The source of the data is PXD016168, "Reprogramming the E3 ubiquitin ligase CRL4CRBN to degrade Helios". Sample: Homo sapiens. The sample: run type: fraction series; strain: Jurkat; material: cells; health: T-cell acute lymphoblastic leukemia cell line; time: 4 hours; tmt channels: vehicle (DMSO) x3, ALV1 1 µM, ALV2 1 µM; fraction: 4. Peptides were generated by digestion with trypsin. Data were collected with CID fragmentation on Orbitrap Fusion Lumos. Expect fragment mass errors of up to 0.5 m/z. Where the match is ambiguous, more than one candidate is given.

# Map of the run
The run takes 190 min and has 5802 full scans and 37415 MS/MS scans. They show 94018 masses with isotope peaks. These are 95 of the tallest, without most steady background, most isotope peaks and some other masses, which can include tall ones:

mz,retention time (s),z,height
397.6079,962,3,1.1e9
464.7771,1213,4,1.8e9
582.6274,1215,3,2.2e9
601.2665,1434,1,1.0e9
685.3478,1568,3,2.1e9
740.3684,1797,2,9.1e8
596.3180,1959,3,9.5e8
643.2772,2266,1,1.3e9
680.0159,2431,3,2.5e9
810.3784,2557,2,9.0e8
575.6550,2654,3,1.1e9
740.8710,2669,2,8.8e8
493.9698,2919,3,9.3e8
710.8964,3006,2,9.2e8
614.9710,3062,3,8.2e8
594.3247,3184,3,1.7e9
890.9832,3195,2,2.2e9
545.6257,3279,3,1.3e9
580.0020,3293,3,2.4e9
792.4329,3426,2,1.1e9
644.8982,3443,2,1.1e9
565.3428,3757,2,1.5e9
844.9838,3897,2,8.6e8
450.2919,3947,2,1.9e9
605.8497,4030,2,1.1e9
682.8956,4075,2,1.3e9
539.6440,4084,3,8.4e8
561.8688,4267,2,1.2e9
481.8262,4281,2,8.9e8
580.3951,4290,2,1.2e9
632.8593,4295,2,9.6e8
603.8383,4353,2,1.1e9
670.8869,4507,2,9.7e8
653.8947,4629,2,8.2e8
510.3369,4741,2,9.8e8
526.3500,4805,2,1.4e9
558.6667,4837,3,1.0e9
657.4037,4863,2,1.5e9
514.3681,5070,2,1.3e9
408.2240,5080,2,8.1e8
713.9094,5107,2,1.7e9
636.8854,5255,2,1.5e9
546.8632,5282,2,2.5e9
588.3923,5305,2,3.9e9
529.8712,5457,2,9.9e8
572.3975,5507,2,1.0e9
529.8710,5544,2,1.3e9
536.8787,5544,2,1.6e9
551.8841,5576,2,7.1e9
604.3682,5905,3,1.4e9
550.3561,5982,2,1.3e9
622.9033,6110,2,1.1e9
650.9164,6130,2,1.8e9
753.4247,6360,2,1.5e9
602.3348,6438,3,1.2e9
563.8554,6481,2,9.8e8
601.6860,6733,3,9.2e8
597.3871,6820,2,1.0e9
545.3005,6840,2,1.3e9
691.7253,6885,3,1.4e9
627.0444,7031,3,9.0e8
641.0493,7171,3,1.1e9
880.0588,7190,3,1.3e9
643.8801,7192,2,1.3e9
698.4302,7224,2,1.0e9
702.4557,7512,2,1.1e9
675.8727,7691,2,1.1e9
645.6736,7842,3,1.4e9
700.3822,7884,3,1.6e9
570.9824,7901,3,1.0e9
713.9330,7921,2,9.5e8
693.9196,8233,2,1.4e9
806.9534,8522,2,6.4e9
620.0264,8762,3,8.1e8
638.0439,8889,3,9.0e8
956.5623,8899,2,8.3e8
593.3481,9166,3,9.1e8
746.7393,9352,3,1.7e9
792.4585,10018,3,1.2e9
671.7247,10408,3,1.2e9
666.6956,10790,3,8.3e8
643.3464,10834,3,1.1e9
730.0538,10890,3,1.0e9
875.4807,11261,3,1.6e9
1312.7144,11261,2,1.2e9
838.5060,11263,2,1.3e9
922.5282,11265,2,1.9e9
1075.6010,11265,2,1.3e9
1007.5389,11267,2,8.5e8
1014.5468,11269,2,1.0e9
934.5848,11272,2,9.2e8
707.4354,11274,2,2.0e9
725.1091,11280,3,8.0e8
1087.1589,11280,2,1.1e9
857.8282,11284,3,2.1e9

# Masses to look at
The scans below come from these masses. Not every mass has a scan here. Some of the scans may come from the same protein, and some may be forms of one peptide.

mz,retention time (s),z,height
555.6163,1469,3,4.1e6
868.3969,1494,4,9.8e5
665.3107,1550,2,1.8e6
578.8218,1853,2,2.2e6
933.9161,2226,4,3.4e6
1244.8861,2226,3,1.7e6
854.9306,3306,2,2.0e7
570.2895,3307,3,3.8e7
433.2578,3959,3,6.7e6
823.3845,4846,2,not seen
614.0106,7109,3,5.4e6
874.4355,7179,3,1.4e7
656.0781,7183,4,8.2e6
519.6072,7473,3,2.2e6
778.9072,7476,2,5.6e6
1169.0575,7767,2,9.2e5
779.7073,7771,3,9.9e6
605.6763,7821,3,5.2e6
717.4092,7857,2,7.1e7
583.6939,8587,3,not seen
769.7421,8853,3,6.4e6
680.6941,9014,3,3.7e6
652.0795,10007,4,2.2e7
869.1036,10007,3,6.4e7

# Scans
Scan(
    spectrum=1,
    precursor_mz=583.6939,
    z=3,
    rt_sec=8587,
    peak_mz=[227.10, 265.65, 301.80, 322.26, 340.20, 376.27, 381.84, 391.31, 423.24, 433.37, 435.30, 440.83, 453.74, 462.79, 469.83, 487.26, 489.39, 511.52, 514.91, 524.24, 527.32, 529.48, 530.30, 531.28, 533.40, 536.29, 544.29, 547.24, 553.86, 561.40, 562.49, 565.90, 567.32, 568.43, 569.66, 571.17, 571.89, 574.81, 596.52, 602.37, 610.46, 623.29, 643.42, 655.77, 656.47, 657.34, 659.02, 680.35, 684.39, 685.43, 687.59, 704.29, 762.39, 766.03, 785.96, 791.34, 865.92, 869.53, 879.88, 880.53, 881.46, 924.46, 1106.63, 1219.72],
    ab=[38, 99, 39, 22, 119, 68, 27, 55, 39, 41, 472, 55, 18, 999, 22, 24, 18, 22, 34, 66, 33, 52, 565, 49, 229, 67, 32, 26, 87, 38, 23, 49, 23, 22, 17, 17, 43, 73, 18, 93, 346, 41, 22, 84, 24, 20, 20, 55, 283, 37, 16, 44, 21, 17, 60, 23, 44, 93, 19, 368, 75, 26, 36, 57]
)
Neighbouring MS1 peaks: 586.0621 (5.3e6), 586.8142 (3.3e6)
Proposed peptide: [TMT6plex]-NAGLVPVPELPGK[TMT6plex]
Confidence: 99%
From: Sorting nexin-11 (SNX11, Q9Y5W9)
Peaks accounted for: y3 at 530.30 | y6²⁺ at 435.30 | b7 at 880.53 | b10²⁺ at 610.46 | b5 at 684.39 | y8²⁺ at 533.40 | y3²⁺ at 265.65 | y6 at 869.53 | b9²⁺ at 553.86 | b7 isotope at 881.46 | y1 at 376.27 | b10 at 1219.72 | b7²⁺ at 440.83 | b6²⁺ at 391.31 | y3 isotope at 531.28 | y2 at 433.37 | b5 isotope at 685.43 | b9 at 1106.63 | a5 at 656.47 | b4-H2O at 567.32 | y4²⁺ at 322.26 | y4 at 643.42

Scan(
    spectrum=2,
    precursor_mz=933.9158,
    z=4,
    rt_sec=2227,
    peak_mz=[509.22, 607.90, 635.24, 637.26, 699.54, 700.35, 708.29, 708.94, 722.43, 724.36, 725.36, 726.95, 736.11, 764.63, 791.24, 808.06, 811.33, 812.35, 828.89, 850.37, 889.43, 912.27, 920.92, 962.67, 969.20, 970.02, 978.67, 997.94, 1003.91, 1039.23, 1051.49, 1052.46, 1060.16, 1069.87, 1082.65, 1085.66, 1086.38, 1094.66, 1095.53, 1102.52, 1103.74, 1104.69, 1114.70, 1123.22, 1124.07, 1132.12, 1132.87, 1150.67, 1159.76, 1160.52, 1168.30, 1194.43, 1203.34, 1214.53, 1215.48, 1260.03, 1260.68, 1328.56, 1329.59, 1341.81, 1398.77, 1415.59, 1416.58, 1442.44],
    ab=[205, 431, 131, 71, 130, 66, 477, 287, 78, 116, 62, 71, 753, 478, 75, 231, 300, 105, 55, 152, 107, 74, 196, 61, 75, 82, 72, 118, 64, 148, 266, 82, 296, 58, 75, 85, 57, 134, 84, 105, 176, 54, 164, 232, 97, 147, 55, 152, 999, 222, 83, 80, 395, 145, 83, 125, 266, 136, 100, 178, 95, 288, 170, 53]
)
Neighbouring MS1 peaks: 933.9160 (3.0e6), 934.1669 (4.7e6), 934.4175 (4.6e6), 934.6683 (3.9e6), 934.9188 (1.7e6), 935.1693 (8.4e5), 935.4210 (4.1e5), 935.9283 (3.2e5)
Proposed peptide: [TMT6plex]-QGGYSQSNYNSPGSGQNYSGPPSSYQSSQGGYGR
Confidence: 99%
From: Interleukin enhancer-binding factor 3 (ILF3, Q12906)
Peaks accounted for: y23²⁺ at 1159.76 | y15²⁺ at 764.63 | b11²⁺ at 708.29 | b9²⁺ at 607.90 | y24²⁺ at 1203.34 | y8 at 811.33 | b18²⁺ at 1060.16 | b11 at 1415.59 | b8 at 1051.49 | y16²⁺ at 808.06 | y5 at 509.22 | y26²⁺ at 1341.81 | b19²⁺ at 1103.74 | b11 isotope at 1416.58 | b6 at 850.37 | y23-H2O²⁺ at 1150.67 | y20²⁺ at 1039.23 | b20²⁺ at 1132.12 | b9 at 1214.53 | b10 at 1328.56 | b19-H2O²⁺ at 1094.66 | b4 at 635.24 | y25²⁺ at 1260.03 | y7 at 724.36 | y17²⁺ at 889.43 | y8 isotope at 812.35 | y10 at 1102.52 | b10 isotope at 1329.59 | y27²⁺ at 1398.77 | b9 isotope at 1215.48 | b8 isotope at 1052.46 | b5 at 722.43 | y21²⁺ at 1082.65 | b17²⁺ at 978.67 | y6 at 637.26 | y7 isotope at 725.36 | b14²⁺ at 828.89

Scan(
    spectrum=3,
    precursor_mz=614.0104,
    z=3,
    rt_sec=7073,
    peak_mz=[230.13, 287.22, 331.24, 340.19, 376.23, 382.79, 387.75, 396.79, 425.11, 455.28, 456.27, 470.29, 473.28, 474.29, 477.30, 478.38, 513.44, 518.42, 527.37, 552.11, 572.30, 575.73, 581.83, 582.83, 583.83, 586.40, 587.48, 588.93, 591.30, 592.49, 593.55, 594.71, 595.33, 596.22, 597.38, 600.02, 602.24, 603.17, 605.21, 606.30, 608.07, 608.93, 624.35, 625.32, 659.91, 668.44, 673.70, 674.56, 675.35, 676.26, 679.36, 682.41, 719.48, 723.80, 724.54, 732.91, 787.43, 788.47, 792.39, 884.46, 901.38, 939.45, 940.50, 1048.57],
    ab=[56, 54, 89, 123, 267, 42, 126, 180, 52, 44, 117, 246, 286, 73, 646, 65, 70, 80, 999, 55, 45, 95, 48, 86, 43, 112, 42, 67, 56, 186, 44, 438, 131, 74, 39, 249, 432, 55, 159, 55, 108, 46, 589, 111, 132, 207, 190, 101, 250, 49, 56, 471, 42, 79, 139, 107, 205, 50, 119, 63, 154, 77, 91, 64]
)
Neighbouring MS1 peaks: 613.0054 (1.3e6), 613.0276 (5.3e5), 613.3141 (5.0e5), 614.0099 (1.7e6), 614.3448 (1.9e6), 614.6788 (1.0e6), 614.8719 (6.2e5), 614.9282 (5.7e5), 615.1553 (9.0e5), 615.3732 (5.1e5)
Proposed peptide: [TMT6plex]-PQHSLFNYFTK[TMT6plex]
Confidence: 99%
From: Splicing factor 3A subunit 1 (SF3A1, Q15459)
Peaks accounted for: b7²⁺ at 527.37 | y2 at 477.30 | y3 at 624.35 | b9²⁺ at 682.41 | y1 at 376.23 | b8-H2O²⁺ at 600.02 | b6²⁺ at 470.29 | y4 at 787.43 | b5²⁺ at 396.79 | y5 at 901.38 | b5-H2O²⁺ at 387.75 | b4²⁺ at 340.19 | b5 at 792.39 | y3 isotope at 625.32 | precursor-H2O³⁺ at 608.07 | b10²⁺ at 732.91 | b7-H2O²⁺ at 518.42 | b10-H2O²⁺ at 723.80 | b6 at 939.45 | y2 isotope at 478.38 | y6 at 1048.57 | y5-NH3 at 884.46 | b4 at 679.36 | y4 isotope at 788.47 | y7-H2O²⁺ at 572.30 | b2 at 455.28

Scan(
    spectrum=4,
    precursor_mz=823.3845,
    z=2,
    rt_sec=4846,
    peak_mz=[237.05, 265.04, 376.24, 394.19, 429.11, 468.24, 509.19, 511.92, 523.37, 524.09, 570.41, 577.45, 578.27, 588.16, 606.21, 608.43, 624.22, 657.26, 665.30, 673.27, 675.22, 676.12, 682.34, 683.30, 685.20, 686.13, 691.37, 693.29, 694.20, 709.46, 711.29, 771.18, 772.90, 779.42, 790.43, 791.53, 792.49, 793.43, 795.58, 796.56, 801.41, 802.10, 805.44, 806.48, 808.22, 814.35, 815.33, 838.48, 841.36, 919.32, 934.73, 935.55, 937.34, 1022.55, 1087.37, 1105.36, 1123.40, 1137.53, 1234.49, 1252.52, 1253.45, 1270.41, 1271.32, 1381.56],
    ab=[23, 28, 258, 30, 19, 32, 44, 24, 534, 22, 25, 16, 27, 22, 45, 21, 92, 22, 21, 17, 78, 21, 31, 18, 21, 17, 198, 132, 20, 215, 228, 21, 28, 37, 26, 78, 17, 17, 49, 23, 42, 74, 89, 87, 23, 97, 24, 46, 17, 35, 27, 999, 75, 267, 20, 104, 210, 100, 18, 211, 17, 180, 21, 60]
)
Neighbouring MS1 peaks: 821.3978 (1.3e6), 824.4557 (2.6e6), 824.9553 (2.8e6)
Proposed peptide: TYEDDSPEWFK[TMT6plex]
Confidence: 99%
From: Coagulation factor V (F5, P12259)
Peaks accounted for: y5 at 935.55 | y2 at 523.37 | y6 at 1022.55 | y1 at 376.24 | b6 at 711.29 | y3 at 709.46 | y8 or b10-H2O at 1252.52 | b9 at 1123.40 | y3-H2O or y9²⁺ at 691.37 | b10 at 1270.41 | b6-H2O at 693.29 | b9-H2O at 1105.36 | y7 at 1137.53 | precursor-H2O²⁺ at 814.35 | b5 at 624.22 | b8 at 937.34 | y9 at 1381.56 | y4 at 838.48 | b5-H2O at 606.21 | b4 at 509.19 | b8-H2O at 919.32 | y5²⁺ at 468.24 | y9-H2O²⁺ at 682.34 | b3 at 394.19 | b2 at 265.04 | y10²⁺ at 772.90 | b7-H2O at 790.43 | y6²⁺ at 511.92 | b7 at 808.22 | a2 at 237.05 | b10 isotope at 1271.32 | b6-H2O isotope at 694.20

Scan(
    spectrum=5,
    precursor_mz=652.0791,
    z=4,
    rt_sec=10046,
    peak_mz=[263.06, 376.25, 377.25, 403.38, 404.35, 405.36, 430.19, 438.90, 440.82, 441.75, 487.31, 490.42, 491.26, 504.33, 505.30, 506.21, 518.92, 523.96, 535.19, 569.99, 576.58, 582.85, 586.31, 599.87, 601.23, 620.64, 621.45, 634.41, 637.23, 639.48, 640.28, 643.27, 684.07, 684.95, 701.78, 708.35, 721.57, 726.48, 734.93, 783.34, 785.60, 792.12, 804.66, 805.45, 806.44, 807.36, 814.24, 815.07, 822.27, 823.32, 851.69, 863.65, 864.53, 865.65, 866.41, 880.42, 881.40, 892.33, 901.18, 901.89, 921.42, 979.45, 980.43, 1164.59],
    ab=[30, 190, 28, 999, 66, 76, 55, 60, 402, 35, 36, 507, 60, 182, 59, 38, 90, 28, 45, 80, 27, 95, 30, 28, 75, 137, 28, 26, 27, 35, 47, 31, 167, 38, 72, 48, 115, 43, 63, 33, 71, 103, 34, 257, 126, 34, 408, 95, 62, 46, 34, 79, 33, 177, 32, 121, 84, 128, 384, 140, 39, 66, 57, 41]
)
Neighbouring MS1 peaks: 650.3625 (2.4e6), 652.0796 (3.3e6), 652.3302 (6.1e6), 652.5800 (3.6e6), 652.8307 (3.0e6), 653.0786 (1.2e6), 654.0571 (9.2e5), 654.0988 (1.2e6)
Proposed peptide: [TMT6plex]-YAAC[Carbamidomethyl]NAVGQMATDFAPGFQK[TMT6plex]
Confidence: 99%
From: Importin-5 (IPO5, O00410)
Peaks accounted for: y5²⁺ at 403.38 | b7²⁺ at 490.42 | y13²⁺ at 814.24 | b6²⁺ at 440.82 | b15²⁺ at 901.18 | y5 at 805.45 | y1 at 376.25 | y2 at 504.33 | b14²⁺ at 865.65 | b11²⁺ at 684.07 | y9²⁺ at 620.64 | b15-H2O²⁺ or b15-NH3²⁺ at 892.33 | y5 isotope at 806.44 | b6 at 880.42 | y11²⁺ at 721.57 | b13²⁺ at 792.12 | b9²⁺ at 582.85 | b8²⁺ at 518.92 | b6 isotope at 881.40 | y8²⁺ at 569.99 | y14²⁺ at 863.65 | y12²⁺ at 785.60 | b7 at 979.45 | y2 isotope at 505.30 | y4 at 708.35 | b3 at 535.19 | b9 at 1164.59 | y2-NH3 at 487.31 | y1 isotope at 377.25 | y3-NH3 at 634.41

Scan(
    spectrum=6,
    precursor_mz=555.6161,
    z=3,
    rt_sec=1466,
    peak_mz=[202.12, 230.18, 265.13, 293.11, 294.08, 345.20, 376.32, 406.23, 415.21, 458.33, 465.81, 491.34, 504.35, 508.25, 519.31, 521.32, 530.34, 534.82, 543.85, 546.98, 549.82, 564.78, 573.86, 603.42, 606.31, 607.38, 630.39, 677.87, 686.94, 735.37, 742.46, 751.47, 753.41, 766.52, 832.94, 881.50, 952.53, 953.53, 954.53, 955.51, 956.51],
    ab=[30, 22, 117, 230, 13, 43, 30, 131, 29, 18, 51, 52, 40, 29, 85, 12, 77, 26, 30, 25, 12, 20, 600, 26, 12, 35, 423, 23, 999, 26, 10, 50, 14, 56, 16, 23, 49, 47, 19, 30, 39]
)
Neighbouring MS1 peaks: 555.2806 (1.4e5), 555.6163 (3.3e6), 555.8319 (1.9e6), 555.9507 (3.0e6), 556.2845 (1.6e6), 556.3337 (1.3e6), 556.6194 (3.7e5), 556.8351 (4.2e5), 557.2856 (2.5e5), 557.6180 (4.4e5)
Proposed peptide: YELISETGGSHDK[TMT6plex]
Confidence: 99%
From: Interleukin enhancer-binding factor 3 (ILF3, Q12906) (or a close relative)
Peaks accounted for: y11²⁺ at 686.94 | y9²⁺ at 573.86 | y10²⁺ at 630.39 | b2 at 293.11 | b3 at 406.23 | a2 at 265.13 | b4 or b10²⁺ at 519.31 | y8²⁺ at 530.34 | y2 at 491.34 | y7²⁺ at 465.81 | y12²⁺ at 751.47 | y1 at 376.32 | y6²⁺ at 415.21 | b6 at 735.37 | y11-H2O²⁺ at 677.87 | b5 at 606.31

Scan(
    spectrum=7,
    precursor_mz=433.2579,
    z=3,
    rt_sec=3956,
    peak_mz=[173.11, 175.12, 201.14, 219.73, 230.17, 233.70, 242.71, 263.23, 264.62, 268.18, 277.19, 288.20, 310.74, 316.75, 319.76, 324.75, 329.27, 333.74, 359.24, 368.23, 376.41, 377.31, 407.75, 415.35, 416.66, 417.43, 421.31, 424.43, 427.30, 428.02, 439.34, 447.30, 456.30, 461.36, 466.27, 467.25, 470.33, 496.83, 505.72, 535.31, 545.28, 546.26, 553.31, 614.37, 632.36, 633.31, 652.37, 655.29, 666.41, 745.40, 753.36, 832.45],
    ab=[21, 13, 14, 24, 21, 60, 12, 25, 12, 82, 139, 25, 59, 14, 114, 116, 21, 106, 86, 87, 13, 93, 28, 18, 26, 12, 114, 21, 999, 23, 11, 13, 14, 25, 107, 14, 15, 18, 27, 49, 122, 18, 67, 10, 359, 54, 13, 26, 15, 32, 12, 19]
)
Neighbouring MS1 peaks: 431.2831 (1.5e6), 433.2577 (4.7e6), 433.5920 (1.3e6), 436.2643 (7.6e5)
Proposed peptide: [TMT6plex]-VHSLSWALR
Confidence: 99%
From: tRNA (34-2'-O)-methyltransferase regulator WDR6 (WDR6, Q9NNW5)
Peaks accounted for: precursor-H2O³⁺ at 427.30 | y5 at 632.36 | b3²⁺ at 277.19 | y4 at 545.28 | b4-H2O²⁺ at 324.75 | b2 at 466.27 | b4²⁺ at 333.74 | b5²⁺ at 377.31 | b5-H2O²⁺ at 368.23 | y3 at 359.24 | b3-H2O²⁺ at 268.18 | b3 at 553.31 | b2²⁺ at 233.70 | y5 isotope at 633.31 | b3-H2O at 535.31 | y6 at 745.40 | y7-H2O²⁺ at 407.75 | b7²⁺ at 505.72 | y7²⁺ at 416.66 | y2 at 288.20 | b6-H2O²⁺ at 461.36 | b1 at 329.27 | y7 at 832.45 | y4 isotope at 546.26 | b4 at 666.41 | b2 isotope at 467.25

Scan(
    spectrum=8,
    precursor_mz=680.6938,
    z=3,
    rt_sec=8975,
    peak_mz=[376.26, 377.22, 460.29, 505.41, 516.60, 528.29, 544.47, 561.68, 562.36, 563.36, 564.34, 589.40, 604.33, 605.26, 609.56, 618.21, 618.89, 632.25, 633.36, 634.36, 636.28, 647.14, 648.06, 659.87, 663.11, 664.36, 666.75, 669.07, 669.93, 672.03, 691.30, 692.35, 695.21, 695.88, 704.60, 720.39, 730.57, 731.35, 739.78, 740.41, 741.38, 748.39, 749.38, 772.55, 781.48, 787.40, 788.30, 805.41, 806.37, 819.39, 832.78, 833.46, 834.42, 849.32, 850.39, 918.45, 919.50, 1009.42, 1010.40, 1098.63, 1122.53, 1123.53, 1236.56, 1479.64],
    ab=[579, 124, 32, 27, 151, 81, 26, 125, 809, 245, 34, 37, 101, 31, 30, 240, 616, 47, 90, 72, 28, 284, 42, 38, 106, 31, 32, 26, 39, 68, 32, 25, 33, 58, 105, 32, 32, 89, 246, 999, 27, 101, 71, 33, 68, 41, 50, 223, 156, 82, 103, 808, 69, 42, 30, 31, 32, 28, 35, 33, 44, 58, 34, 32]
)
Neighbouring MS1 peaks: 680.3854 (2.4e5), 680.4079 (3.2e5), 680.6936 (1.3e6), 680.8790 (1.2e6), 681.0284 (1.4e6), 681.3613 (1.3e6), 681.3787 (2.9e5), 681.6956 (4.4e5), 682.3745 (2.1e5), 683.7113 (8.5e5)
Proposed peptide: [TMT6plex]-C[Carbamidomethyl]TLSSAC[Carbamidomethyl]LIGDAWK[TMT6plex]
Confidence: 99%
From: tRNA (34-2'-O)-methyltransferase regulator WDR6 (WDR6, Q9NNW5)
Peaks accounted for: y2 at 562.36 | y1 at 376.26 | b10²⁺ at 647.14 | b12²⁺ at 739.78 | y2 isotope at 563.36 | b9²⁺ at 618.21 | y5 at 805.41 | y7²⁺ at 516.60 | b8²⁺ at 561.68 | y1 isotope at 377.22 | b11²⁺ at 704.60 | b13²⁺ at 832.78 | y4 at 748.39 | b3 at 604.33 | y3 at 633.36 | y4-NH3 or b12-H2O²⁺ at 731.35 | b8 at 1122.53 | b6 at 849.32 | y5-H2O at 787.40 | b4 at 691.30 | b3 isotope at 605.26 | y6 at 918.45 | b7 at 1009.42 | b7²⁺ at 505.41

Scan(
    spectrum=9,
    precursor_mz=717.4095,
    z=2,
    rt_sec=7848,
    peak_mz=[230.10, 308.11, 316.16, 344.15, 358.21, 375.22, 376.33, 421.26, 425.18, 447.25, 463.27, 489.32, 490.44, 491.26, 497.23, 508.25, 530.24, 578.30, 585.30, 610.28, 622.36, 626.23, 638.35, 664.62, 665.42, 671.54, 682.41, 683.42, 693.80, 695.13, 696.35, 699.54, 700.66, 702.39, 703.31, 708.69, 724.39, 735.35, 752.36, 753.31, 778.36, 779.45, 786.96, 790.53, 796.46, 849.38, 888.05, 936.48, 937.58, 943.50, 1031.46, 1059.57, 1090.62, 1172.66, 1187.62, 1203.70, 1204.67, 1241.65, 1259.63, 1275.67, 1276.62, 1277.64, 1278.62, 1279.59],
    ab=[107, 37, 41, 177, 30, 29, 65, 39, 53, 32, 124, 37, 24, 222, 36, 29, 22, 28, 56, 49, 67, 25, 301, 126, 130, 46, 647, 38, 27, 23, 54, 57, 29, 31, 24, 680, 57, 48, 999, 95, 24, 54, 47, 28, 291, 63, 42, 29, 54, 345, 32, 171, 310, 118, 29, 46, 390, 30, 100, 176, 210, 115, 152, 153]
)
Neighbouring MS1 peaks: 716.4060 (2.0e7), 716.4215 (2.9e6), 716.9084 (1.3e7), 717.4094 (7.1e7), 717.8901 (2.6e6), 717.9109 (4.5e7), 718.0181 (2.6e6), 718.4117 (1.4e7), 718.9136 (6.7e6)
Proposed peptide: [TMT6plex]-NFFNPPIISR
Confidence: 99%
From: Coagulation factor V (F5, P12259)
Peaks accounted for: b4 at 752.36 | precursor-H2O²⁺ at 708.69 | y6 at 682.41 | y8 at 943.50 | y9 at 1090.62 | b3 at 638.35 | y7 at 796.46 | b2 at 491.26 | b1 at 344.15 | b7 at 1059.57 | y6-NH3 at 665.42 | a2 at 463.27 | b8 at 1172.66 | b9 at 1259.63 | b4 isotope at 753.31 | b5 at 849.38 | a4 at 724.39 | y5 at 585.30 | y7-NH3 at 779.45 | a3 at 610.28 | b4-NH3 at 735.35 | a1 at 316.16 | y6 isotope at 683.42 | y3-NH3 at 358.21 | b9-H2O at 1241.65 | y3 at 375.22 | y7-H2O at 778.36

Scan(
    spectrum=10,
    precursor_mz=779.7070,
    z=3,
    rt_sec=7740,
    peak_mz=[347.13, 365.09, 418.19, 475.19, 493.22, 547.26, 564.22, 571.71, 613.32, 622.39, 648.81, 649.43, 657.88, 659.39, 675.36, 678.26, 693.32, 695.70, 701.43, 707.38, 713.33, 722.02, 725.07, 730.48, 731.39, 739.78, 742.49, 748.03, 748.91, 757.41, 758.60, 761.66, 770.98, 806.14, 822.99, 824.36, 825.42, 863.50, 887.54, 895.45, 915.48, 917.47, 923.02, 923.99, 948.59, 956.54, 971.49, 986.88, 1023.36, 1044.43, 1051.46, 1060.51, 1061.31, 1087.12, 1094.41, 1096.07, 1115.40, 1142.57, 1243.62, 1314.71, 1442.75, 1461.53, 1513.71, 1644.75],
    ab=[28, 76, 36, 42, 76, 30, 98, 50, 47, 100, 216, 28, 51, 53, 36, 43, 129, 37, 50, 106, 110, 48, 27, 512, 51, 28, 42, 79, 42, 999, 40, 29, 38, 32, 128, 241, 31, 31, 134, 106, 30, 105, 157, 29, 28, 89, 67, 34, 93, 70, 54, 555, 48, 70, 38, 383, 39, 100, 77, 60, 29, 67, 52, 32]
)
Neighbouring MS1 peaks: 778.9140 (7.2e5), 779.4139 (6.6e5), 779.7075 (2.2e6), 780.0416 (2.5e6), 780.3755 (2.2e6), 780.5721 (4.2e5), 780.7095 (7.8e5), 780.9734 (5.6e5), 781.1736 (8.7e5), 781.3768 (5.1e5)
Proposed peptide: [TMT6plex]-ISQTAPEWTAQAMEAQM[Oxidation]AQ
Confidence: 99%
From: COP9 signalosome complex subunit 4 (COPS4, Q9BT78)
Peaks accounted for: b12²⁺ at 757.41 | b17²⁺ at 1060.51 | b5 at 730.48 | b18²⁺ at 1096.07 | y7 at 824.36 | b10-H2O²⁺ at 648.81 | b15²⁺ at 923.02 | b14²⁺ at 887.54 | y6 at 693.32 | b13²⁺ at 822.99 | y8 at 895.45 | b8 at 1142.57 | b9²⁺ at 622.39 | y5 at 564.22 | y9 at 1023.36 | b7 at 956.54 | b9 at 1243.62 | y4 at 493.22 | y3 at 365.09 | b18-H2O²⁺ at 1087.12 | b10 at 1314.71 | b17-H2O²⁺ at 1051.46 | b4 at 659.39 | b12 at 1513.71 | b5 isotope at 731.39 | b10²⁺ at 657.88 | b11²⁺ at 722.02 | b9-H2O²⁺ at 613.32 | y4-H2O at 475.19 | y10 at 1094.41 | y6-H2O at 675.36 | b13 at 1644.75 | y7 isotope at 825.42 | y5-NH3 at 547.26 | b11 at 1442.75 | y3-H2O at 347.13

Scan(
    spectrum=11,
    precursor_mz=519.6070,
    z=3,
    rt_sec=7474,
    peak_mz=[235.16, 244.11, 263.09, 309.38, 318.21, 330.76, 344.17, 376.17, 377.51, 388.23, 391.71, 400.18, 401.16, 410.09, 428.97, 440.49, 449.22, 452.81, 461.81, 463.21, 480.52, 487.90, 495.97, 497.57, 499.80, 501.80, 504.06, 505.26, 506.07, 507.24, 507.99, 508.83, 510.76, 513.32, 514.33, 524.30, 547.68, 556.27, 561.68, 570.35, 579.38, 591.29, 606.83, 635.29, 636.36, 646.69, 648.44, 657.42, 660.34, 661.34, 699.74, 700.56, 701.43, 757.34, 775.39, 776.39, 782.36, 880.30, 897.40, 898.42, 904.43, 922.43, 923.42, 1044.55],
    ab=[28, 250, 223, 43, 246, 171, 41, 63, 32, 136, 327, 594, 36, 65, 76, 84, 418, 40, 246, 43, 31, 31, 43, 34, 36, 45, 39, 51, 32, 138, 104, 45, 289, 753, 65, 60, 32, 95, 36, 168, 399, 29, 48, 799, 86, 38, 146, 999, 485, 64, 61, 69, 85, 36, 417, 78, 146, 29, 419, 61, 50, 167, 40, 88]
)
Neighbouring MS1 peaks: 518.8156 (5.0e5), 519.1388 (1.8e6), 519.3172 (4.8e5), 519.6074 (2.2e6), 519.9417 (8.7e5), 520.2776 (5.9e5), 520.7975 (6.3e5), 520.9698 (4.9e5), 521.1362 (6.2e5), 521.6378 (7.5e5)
Proposed peptide: [TMT6plex]-NYQFDFLRPQ
Confidence: 99%
From: Splicing factor 3A subunit 1 (SF3A1, Q15459)
Peaks accounted for: b8²⁺ at 657.42 | b3 at 635.29 | y4 at 513.32 | y3 at 400.18 | y5 at 660.34 | b5 at 897.40 | b5²⁺ at 449.22 | y6 at 775.39 | b7²⁺ at 579.38 | b4²⁺ at 391.71 | y2 at 244.11 | y7²⁺ at 461.81 | b3²⁺ at 318.21 | y5²⁺ at 330.76 | b7-H2O²⁺ at 570.35 | y7 at 922.43 | b8-H2O²⁺ at 648.44 | b4 at 782.36 | b2 at 507.24 | y6²⁺ at 388.23 | b6 at 1044.55 | b3 isotope at 636.36 | y6 isotope at 776.39 | y4 isotope at 514.33 | y5 isotope at 661.34 | b5 isotope at 898.42 | y7-H2O at 904.43 | b1 at 344.17 | y7 isotope at 923.42 | y6-H2O at 757.34 | y3 isotope at 401.16

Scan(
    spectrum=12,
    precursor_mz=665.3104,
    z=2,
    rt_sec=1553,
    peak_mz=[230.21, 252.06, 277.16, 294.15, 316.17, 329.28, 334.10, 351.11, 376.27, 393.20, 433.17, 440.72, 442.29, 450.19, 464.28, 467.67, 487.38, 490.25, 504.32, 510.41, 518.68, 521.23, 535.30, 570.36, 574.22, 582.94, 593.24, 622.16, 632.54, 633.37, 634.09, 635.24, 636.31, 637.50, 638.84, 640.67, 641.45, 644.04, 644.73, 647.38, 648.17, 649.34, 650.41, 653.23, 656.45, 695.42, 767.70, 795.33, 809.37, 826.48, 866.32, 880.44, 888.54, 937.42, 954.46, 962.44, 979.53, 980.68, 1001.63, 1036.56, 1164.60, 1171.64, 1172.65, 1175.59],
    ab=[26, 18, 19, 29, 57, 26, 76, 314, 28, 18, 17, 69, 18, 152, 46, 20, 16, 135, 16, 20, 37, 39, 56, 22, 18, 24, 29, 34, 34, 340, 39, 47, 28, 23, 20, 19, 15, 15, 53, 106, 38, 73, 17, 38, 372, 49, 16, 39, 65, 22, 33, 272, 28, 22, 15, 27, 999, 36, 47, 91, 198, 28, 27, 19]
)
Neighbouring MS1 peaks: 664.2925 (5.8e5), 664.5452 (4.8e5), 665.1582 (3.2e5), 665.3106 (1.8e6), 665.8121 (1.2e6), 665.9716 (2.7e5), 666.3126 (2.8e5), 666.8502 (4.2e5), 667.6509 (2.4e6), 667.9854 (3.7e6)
Against scan 5, this peptide measures about 1275.68 Da lighter. Recurring here: scan 5's b3, b6, b7 and b9.
Proposed peptide: [TMT6plex]-YAAC[Carbamidomethyl]NAVGQM[Oxidation]
Confidence: 99%
From: Importin-5 (IPO5, O00410)
Peaks accounted for: b7 at 979.53 | precursor-H2O²⁺ at 656.45 | y3 at 351.11 | b6 at 880.44 | b9 at 1164.60 | y4 at 450.19 | b8 at 1036.56 | y3-NH3 at 334.10 | b5 at 809.37 | b3 at 535.30 | b4 at 695.42 | y6 at 635.24 | b2 at 464.28 | y5 at 521.23 | y7 at 795.33 | b7 isotope at 980.68 | y8 at 866.32 | y2 at 294.15 | b7-NH3 at 962.44 | y9 at 937.42 | b1 at 393.20

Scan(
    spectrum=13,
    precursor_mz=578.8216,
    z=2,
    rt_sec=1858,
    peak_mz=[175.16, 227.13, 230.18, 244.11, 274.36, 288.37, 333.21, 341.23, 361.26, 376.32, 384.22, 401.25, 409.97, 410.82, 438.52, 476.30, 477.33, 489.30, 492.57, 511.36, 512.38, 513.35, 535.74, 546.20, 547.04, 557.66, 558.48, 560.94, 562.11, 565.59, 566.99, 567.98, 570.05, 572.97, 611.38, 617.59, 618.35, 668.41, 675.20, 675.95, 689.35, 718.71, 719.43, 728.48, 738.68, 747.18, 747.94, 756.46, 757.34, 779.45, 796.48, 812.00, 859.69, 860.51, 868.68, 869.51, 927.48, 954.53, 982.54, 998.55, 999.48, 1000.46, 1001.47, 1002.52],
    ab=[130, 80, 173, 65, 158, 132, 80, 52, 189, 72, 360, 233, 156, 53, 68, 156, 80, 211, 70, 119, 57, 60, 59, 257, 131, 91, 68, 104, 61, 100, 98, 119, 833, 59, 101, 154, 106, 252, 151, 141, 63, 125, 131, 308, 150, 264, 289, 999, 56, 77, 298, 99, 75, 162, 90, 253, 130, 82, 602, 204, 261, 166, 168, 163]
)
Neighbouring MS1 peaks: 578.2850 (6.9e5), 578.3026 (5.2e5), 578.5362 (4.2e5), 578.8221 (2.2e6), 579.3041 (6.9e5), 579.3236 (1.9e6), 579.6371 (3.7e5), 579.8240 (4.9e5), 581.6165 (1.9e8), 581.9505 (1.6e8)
Proposed peptide: [TMT6plex]-MQGPIPER
Confidence: 95%
From: Dual specificity mitogen-activated protein kinase kinase 7 (MAP2K7, O14733)
Peaks accounted for: b5 at 756.46 | precursor-H2O²⁺ at 570.05 | b7 at 982.54 | y3-NH3 at 384.22 | a5 at 728.48 | y7 at 796.48 | b3 at 546.20 | y6 at 668.41 | y3 at 401.25 | b2 at 489.30 | b1 at 361.26 | y1 at 175.16 | y5 at 611.38 | a7 at 954.53 | a1 at 333.21 | y7-NH3 at 779.45 | b5 isotope at 757.34

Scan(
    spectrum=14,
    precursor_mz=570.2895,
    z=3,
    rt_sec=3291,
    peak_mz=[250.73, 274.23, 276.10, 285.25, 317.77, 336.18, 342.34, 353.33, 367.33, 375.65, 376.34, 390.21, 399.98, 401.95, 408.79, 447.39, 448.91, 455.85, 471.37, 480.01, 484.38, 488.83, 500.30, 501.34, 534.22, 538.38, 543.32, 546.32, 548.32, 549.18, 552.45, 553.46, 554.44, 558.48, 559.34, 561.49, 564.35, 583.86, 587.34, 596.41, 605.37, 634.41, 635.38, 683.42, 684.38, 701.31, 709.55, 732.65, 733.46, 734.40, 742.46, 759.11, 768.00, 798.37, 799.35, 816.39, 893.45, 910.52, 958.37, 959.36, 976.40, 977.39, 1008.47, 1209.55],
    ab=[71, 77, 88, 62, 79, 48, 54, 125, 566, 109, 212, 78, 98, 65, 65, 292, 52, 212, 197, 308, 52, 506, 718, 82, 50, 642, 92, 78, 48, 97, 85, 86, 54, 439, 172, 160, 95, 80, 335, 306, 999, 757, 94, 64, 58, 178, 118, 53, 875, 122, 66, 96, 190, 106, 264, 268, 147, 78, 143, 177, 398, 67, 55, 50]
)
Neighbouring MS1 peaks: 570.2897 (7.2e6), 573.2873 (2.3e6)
Proposed peptide: [TMT6plex]-LQYVC[Carbamidomethyl]DNSPEVR
Confidence: 99%
From: Importin-5 (IPO5, O00410)
Peaks accounted for: b8²⁺ at 605.37 | b4 at 733.46 | b3 at 634.41 | y4 at 500.30 | y9²⁺ at 538.38 | b4²⁺ at 367.33 | y8²⁺ at 488.83 | y8 at 976.40 | y5 at 587.34 | b8-H2O²⁺ at 596.41 | b5²⁺ at 447.39 | y7 at 816.39 | y7-NH3 at 799.35 | b2 at 471.37 | b11²⁺ at 768.00 | y6 at 701.31 | y8-NH3 at 959.36 | b5 at 893.45 | y8-H2O at 958.37 | b4 isotope at 734.40 | b10-H2O²⁺ at 709.55 | y7-H2O at 798.37 | b11-H2O²⁺ at 759.11 | precursor-H2O³⁺ at 564.35 | b3 isotope at 635.38 | y4 isotope at 501.34 | y2 at 274.23 | y4²⁺ at 250.73 | y8 isotope at 977.39 | y7²⁺ at 408.79 | y6-H2O at 683.42 | b6 at 1008.47 | y6-H2O²⁺ at 342.34 | b8 at 1209.55

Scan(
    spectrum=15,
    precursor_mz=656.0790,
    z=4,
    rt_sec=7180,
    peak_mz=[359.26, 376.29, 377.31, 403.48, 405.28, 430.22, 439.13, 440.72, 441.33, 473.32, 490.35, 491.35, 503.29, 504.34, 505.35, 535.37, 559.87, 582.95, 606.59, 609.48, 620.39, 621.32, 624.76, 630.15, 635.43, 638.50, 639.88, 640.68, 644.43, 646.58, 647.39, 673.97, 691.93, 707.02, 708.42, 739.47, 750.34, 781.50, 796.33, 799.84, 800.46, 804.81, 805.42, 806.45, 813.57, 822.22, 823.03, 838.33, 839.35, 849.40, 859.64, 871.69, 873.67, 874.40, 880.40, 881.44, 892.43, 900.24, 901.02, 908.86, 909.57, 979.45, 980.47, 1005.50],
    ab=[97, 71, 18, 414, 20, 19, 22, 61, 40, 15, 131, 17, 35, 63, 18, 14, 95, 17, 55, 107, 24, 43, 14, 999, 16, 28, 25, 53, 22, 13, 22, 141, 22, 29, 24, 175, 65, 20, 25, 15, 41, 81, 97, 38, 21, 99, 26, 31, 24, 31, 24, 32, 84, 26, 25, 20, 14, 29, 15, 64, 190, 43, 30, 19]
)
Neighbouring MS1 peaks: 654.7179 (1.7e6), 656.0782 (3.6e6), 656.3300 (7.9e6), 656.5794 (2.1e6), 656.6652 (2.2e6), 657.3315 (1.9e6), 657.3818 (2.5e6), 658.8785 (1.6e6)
Against scan 5, this peptide measures about 16.00 Da heavier. Recurring here: scan 5's b6, b7, b7²⁺, y1, y2, y4, y5 and y5²⁺. Shifted by that mass, divided by the ion's charge: that scan's b11²⁺ to 691.93, b14²⁺ to 873.67, y13²⁺ to 822.22.
Proposed peptide: [TMT6plex]-YAAC[Carbamidomethyl]NAVGQM[Oxidation]ATDFAPGFQK[TMT6plex]
Confidence: 90%
From: Importin-5 (IPO5, O00410)
Peaks accounted for: y5²⁺ at 403.48 | b7²⁺ at 490.35 | y13²⁺ at 822.22 | y5 at 805.42 | y1-NH3 at 359.26 | b14²⁺ at 873.67 | y1 at 376.29 | y2 at 504.34 | b7 at 979.45 | y5 isotope at 806.45 | b7 isotope at 980.47 | b6 at 880.40 | y4 at 708.42 | b11²⁺ at 691.93 | y2 isotope at 505.35 | y1 isotope at 377.31

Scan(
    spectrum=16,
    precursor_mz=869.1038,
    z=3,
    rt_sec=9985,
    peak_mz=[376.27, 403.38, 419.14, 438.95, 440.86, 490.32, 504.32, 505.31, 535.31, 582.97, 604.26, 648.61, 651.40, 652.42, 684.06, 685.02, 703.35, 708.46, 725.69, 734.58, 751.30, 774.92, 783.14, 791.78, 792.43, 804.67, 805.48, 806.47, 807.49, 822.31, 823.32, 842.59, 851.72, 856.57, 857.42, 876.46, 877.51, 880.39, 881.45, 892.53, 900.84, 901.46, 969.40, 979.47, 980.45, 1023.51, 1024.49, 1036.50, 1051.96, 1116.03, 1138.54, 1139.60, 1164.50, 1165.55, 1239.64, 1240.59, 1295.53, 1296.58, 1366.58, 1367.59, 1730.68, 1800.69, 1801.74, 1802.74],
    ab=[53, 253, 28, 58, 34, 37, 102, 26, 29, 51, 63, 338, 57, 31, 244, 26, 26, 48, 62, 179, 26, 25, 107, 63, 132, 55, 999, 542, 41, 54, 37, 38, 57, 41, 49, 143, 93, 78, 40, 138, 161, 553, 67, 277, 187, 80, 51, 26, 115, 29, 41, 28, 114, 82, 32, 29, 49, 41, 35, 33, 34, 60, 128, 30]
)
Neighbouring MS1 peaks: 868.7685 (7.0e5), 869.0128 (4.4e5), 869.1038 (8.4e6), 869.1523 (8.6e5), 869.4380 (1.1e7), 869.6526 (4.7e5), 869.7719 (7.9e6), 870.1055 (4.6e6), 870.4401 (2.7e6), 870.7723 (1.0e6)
The same neutral mass as scan 5, in a different charge state. The peaks in common include that scan's b11²⁺, b13²⁺, b15²⁺, y1, y2, y4, y5 and y5²⁺.
Proposed peptide: [TMT6plex]-YAAC[Carbamidomethyl]NAVGQMATDFAPGFQK[TMT6plex]
Confidence: 99%
From: Importin-5 (IPO5, O00410)
Peaks accounted for: y5 at 805.48 | y5 isotope at 806.47 | b10²⁺ at 648.61 | b7 at 979.47 | y5²⁺ at 403.38 | b11²⁺ at 684.06 | b7 isotope at 980.45 | b12²⁺ at 734.58 | b15²⁺ at 900.84 | y6 at 876.46 | b18²⁺ at 1051.96 | b9 at 1164.50 | b13-H2O²⁺ at 783.14 | y2 at 504.32 | y6 isotope at 877.51 | b9 isotope at 1165.55 | y7 at 1023.51 | b6 at 880.39 | b13²⁺ at 791.78 | b15 at 1800.69 | y6²⁺ at 438.95 | y3 at 651.40 | y1 at 376.27 | y7 isotope at 1024.49 | b10 at 1295.53 | y4 at 708.46 | y8 at 1138.54 | b10 isotope at 1296.58 | b6 isotope at 881.45 | b11 at 1366.58 | b11 isotope at 1367.59 | y9 at 1239.64 | y3 isotope at 652.42 | y9 isotope at 1240.59 | b3 at 535.31 | y8 isotope at 1139.60 | y2 isotope at 505.31 | b8 at 1036.50

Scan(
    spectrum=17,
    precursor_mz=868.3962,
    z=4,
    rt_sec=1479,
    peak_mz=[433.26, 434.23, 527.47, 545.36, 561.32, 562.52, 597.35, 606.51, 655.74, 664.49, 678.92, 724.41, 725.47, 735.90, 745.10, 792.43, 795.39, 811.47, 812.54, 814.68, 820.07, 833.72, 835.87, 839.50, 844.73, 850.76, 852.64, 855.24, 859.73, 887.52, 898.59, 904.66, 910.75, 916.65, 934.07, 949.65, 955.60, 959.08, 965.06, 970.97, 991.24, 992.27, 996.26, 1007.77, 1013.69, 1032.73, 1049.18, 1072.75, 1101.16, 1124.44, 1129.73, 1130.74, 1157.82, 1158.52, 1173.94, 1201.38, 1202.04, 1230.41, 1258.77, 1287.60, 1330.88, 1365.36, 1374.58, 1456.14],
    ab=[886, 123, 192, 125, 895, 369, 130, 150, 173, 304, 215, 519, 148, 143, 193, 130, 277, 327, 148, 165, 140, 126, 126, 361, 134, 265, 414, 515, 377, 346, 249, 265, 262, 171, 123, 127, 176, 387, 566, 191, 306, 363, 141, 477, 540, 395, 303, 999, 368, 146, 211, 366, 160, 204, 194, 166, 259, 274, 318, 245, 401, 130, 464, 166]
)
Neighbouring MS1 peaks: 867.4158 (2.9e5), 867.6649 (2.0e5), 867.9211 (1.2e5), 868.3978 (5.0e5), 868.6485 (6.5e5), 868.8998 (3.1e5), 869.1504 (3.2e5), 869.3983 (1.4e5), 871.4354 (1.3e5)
Proposed peptide: [TMT6plex]-SGGNSYGSGGASYNPGSHGGYGGGSGGGSSYQGK[TMT6plex]
Confidence: 99%
From: Interleukin enhancer-binding factor 3 (ILF3, Q12906)
Peaks accounted for: b21²⁺ at 1072.75 | y3 at 561.32 | y2 at 433.26 | y4 at 724.41 | b13 at 1374.58 | b29²⁺ at 1330.88 | b22²⁺ at 1101.16 | y22²⁺ at 1130.74 | y20²⁺ at 992.27 | y5 at 811.47 | b27²⁺ at 1258.77 | b20²⁺ at 991.24 | y13²⁺ at 664.49 | y21²⁺ at 1049.18 | b6 at 795.39 | b26²⁺ at 1230.41 | y6 at 898.59 | b23²⁺ at 1129.73 | y23²⁺ at 1173.94 | y7 at 955.60 | y4 isotope at 725.47 | y5 isotope at 812.54 | b11 at 1124.44 | y26³⁺ at 844.73 | b4 at 545.36 | b18²⁺ at 934.07 | y2 isotope at 434.23

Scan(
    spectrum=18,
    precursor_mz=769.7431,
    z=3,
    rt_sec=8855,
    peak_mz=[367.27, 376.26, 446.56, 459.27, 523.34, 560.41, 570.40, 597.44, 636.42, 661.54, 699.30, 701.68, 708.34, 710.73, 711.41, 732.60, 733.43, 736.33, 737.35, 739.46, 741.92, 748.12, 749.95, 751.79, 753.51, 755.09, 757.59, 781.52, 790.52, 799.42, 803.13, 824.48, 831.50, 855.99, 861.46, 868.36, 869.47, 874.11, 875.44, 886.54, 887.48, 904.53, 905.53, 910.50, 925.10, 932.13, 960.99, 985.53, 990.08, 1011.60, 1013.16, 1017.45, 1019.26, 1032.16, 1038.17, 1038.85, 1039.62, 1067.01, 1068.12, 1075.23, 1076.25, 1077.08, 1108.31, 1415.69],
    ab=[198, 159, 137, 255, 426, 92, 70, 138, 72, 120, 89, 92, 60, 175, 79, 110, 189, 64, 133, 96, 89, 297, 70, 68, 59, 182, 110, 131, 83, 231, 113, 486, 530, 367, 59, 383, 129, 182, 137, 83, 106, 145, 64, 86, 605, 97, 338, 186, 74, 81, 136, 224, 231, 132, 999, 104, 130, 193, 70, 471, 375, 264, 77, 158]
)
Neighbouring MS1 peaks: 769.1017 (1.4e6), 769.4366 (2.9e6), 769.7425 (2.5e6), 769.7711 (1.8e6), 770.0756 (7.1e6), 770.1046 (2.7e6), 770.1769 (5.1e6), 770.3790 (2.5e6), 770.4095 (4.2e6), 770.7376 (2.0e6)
Proposed peptide: [TMT6plex]-GGDNYRPFC[Carbamidomethyl]TEALPLLVR
Confidence: 99%
From: Importin-5 (IPO5, O00410)
Peaks accounted for: y15²⁺ at 925.10 | y14²⁺ at 868.36 | b13²⁺ at 855.99 | b15²⁺ at 960.99 | b3 at 459.27 | b12²⁺ at 799.42 | b16²⁺ at 1017.45 | b17²⁺ at 1067.01 | b11-H2O²⁺ at 755.09 | y6 at 710.73 | y12 at 1415.69 | b14²⁺ at 904.53 | y5 at 597.44 | b6-NH3 at 875.44 | y7 at 781.52 | b10²⁺ at 699.30 | y8 at 910.50 | b12-H2O²⁺ at 790.52 | y9 at 1011.60 | b5 at 736.33

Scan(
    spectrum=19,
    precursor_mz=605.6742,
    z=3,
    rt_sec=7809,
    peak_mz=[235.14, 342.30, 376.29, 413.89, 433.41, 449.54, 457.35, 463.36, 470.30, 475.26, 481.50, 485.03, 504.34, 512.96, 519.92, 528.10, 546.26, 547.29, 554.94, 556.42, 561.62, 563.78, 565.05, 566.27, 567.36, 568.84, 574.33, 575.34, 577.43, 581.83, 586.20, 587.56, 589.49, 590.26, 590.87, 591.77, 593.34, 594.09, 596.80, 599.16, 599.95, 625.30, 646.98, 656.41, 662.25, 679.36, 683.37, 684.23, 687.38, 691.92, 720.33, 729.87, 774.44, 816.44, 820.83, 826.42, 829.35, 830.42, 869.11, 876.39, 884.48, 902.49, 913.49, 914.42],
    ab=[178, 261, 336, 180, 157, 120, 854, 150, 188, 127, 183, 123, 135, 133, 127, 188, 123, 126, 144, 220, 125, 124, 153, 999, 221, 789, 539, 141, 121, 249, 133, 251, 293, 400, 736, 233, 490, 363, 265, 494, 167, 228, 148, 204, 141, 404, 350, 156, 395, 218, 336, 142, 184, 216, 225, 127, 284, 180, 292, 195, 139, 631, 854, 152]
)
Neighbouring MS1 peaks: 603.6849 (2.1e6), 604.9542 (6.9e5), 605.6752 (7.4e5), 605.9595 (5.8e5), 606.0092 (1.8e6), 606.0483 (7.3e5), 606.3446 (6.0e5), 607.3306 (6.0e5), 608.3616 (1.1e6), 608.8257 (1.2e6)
Proposed peptide: [TMT6plex]-TSGVLSQPHLPFFR
Confidence: 99%
From: Dual specificity mitogen-activated protein kinase kinase 7 (MAP2K7, O14733)
Peaks accounted for: y4 at 566.27 | y7 at 913.49 | y7²⁺ at 457.35 | b9²⁺ at 568.84 | b7 at 902.49 | b4 at 574.33 | y5 at 679.36 | b5 at 687.38 | b10²⁺ at 625.30 | b13²⁺ at 820.83 | y4 isotope at 567.36 | y6 at 816.44 | b6 at 774.44 | y3²⁺ at 235.14 | y9²⁺ at 565.05 | y7 isotope at 914.42 | b4 isotope at 575.34 | b7-H2O at 884.48 | b3 at 475.26

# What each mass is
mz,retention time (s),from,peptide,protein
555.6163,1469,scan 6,YELISETGGSHDK[TMT6plex],ILF3 (or a close relative)
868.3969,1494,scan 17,[TMT6plex]-SGGNSYGSGGASYNPGSHGGYGGGSGGGSSYQGK[TMT6plex],ILF3
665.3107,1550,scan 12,[TMT6plex]-YAAC[Carbamidomethyl]NAVGQM[Oxidation],IPO5
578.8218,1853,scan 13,[TMT6plex]-MQGPIPER,MAP2K7
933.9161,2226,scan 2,[TMT6plex]-QGGYSQSNYNSPGSGQNYSGPPSSYQSSQGGYGR,ILF3
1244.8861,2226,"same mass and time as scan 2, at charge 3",[TMT6plex]-QGGYSQSNYNSPGSGQNYSGPPSSYQSSQGGYGR,ILF3
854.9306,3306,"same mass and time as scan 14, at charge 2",[TMT6plex]-LQYVC[Carbamidomethyl]DNSPEVR,IPO5
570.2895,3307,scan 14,[TMT6plex]-LQYVC[Carbamidomethyl]DNSPEVR,IPO5
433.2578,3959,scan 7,[TMT6plex]-VHSLSWALR,WDR6
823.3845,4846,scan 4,TYEDDSPEWFK[TMT6plex],F5
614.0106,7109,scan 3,[TMT6plex]-PQHSLFNYFTK[TMT6plex],SF3A1
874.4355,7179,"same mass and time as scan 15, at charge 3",[TMT6plex]-YAAC[Carbamidomethyl]NAVGQM[Oxidation]ATDFAPGFQK[TMT6plex],IPO5
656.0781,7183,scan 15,[TMT6plex]-YAAC[Carbamidomethyl]NAVGQM[Oxidation]ATDFAPGFQK[TMT6plex],IPO5
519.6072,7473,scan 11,[TMT6plex]-NYQFDFLRPQ,SF3A1
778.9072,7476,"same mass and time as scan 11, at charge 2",[TMT6plex]-NYQFDFLRPQ,SF3A1
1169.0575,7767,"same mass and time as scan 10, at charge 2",[TMT6plex]-ISQTAPEWTAQAMEAQM[Oxidation]AQ,COPS4
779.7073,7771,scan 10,[TMT6plex]-ISQTAPEWTAQAMEAQM[Oxidation]AQ,COPS4
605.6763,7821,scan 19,[TMT6plex]-TSGVLSQPHLPFFR,MAP2K7
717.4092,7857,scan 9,[TMT6plex]-NFFNPPIISR,F5
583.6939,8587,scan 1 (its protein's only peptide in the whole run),[TMT6plex]-NAGLVPVPELPGK[TMT6plex],SNX11 (rests on one peptide)
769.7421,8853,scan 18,[TMT6plex]-GGDNYRPFC[Carbamidomethyl]TEALPLLVR,IPO5
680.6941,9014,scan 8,[TMT6plex]-C[Carbamidomethyl]TLSSAC[Carbamidomethyl]LIGDAWK[TMT6plex],WDR6
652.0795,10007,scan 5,[TMT6plex]-YAAC[Carbamidomethyl]NAVGQMATDFAPGFQK[TMT6plex],IPO5
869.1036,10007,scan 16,[TMT6plex]-YAAC[Carbamidomethyl]NAVGQMATDFAPGFQK[TMT6plex],IPO5

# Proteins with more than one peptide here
- Scans 2, 6 and 17: 3 peptides of Interleukin enhancer-binding factor 3 (ILF3, Q12906). These scans cover residues 541-553 and 816-883 of its 894 residues. 1 of the peptides could also come from a close relative.
- Scans 3 and 11: 2 peptides of Splicing factor 3A subunit 1 (SF3A1, Q15459). These scans cover residues 192-210 of its 793 residues.
- Scans 4 and 9: 2 peptides of Coagulation factor V (F5, P12259). These scans cover residues 1685-1695 and 2190-2199 of its 2224 residues.
- Scans 5, 12, 14, 15, 16 and 18: 4 peptides of Importin-5 (IPO5, O00410). These scans cover residues 417-436, 911-922 and 936-953 of its 1097 residues.
- Scans 7 and 8: 2 peptides of tRNA (34-2'-O)-methyltransferase regulator WDR6 (WDR6, Q9NNW5). These scans cover residues 158-171 and 438-446 of its 1121 residues.
- Scans 13 and 19: 2 peptides of Dual specificity mitogen-activated protein kinase kinase 7 (MAP2K7, O14733). These scans cover residues 210-217 and 406-419 of its 419 residues.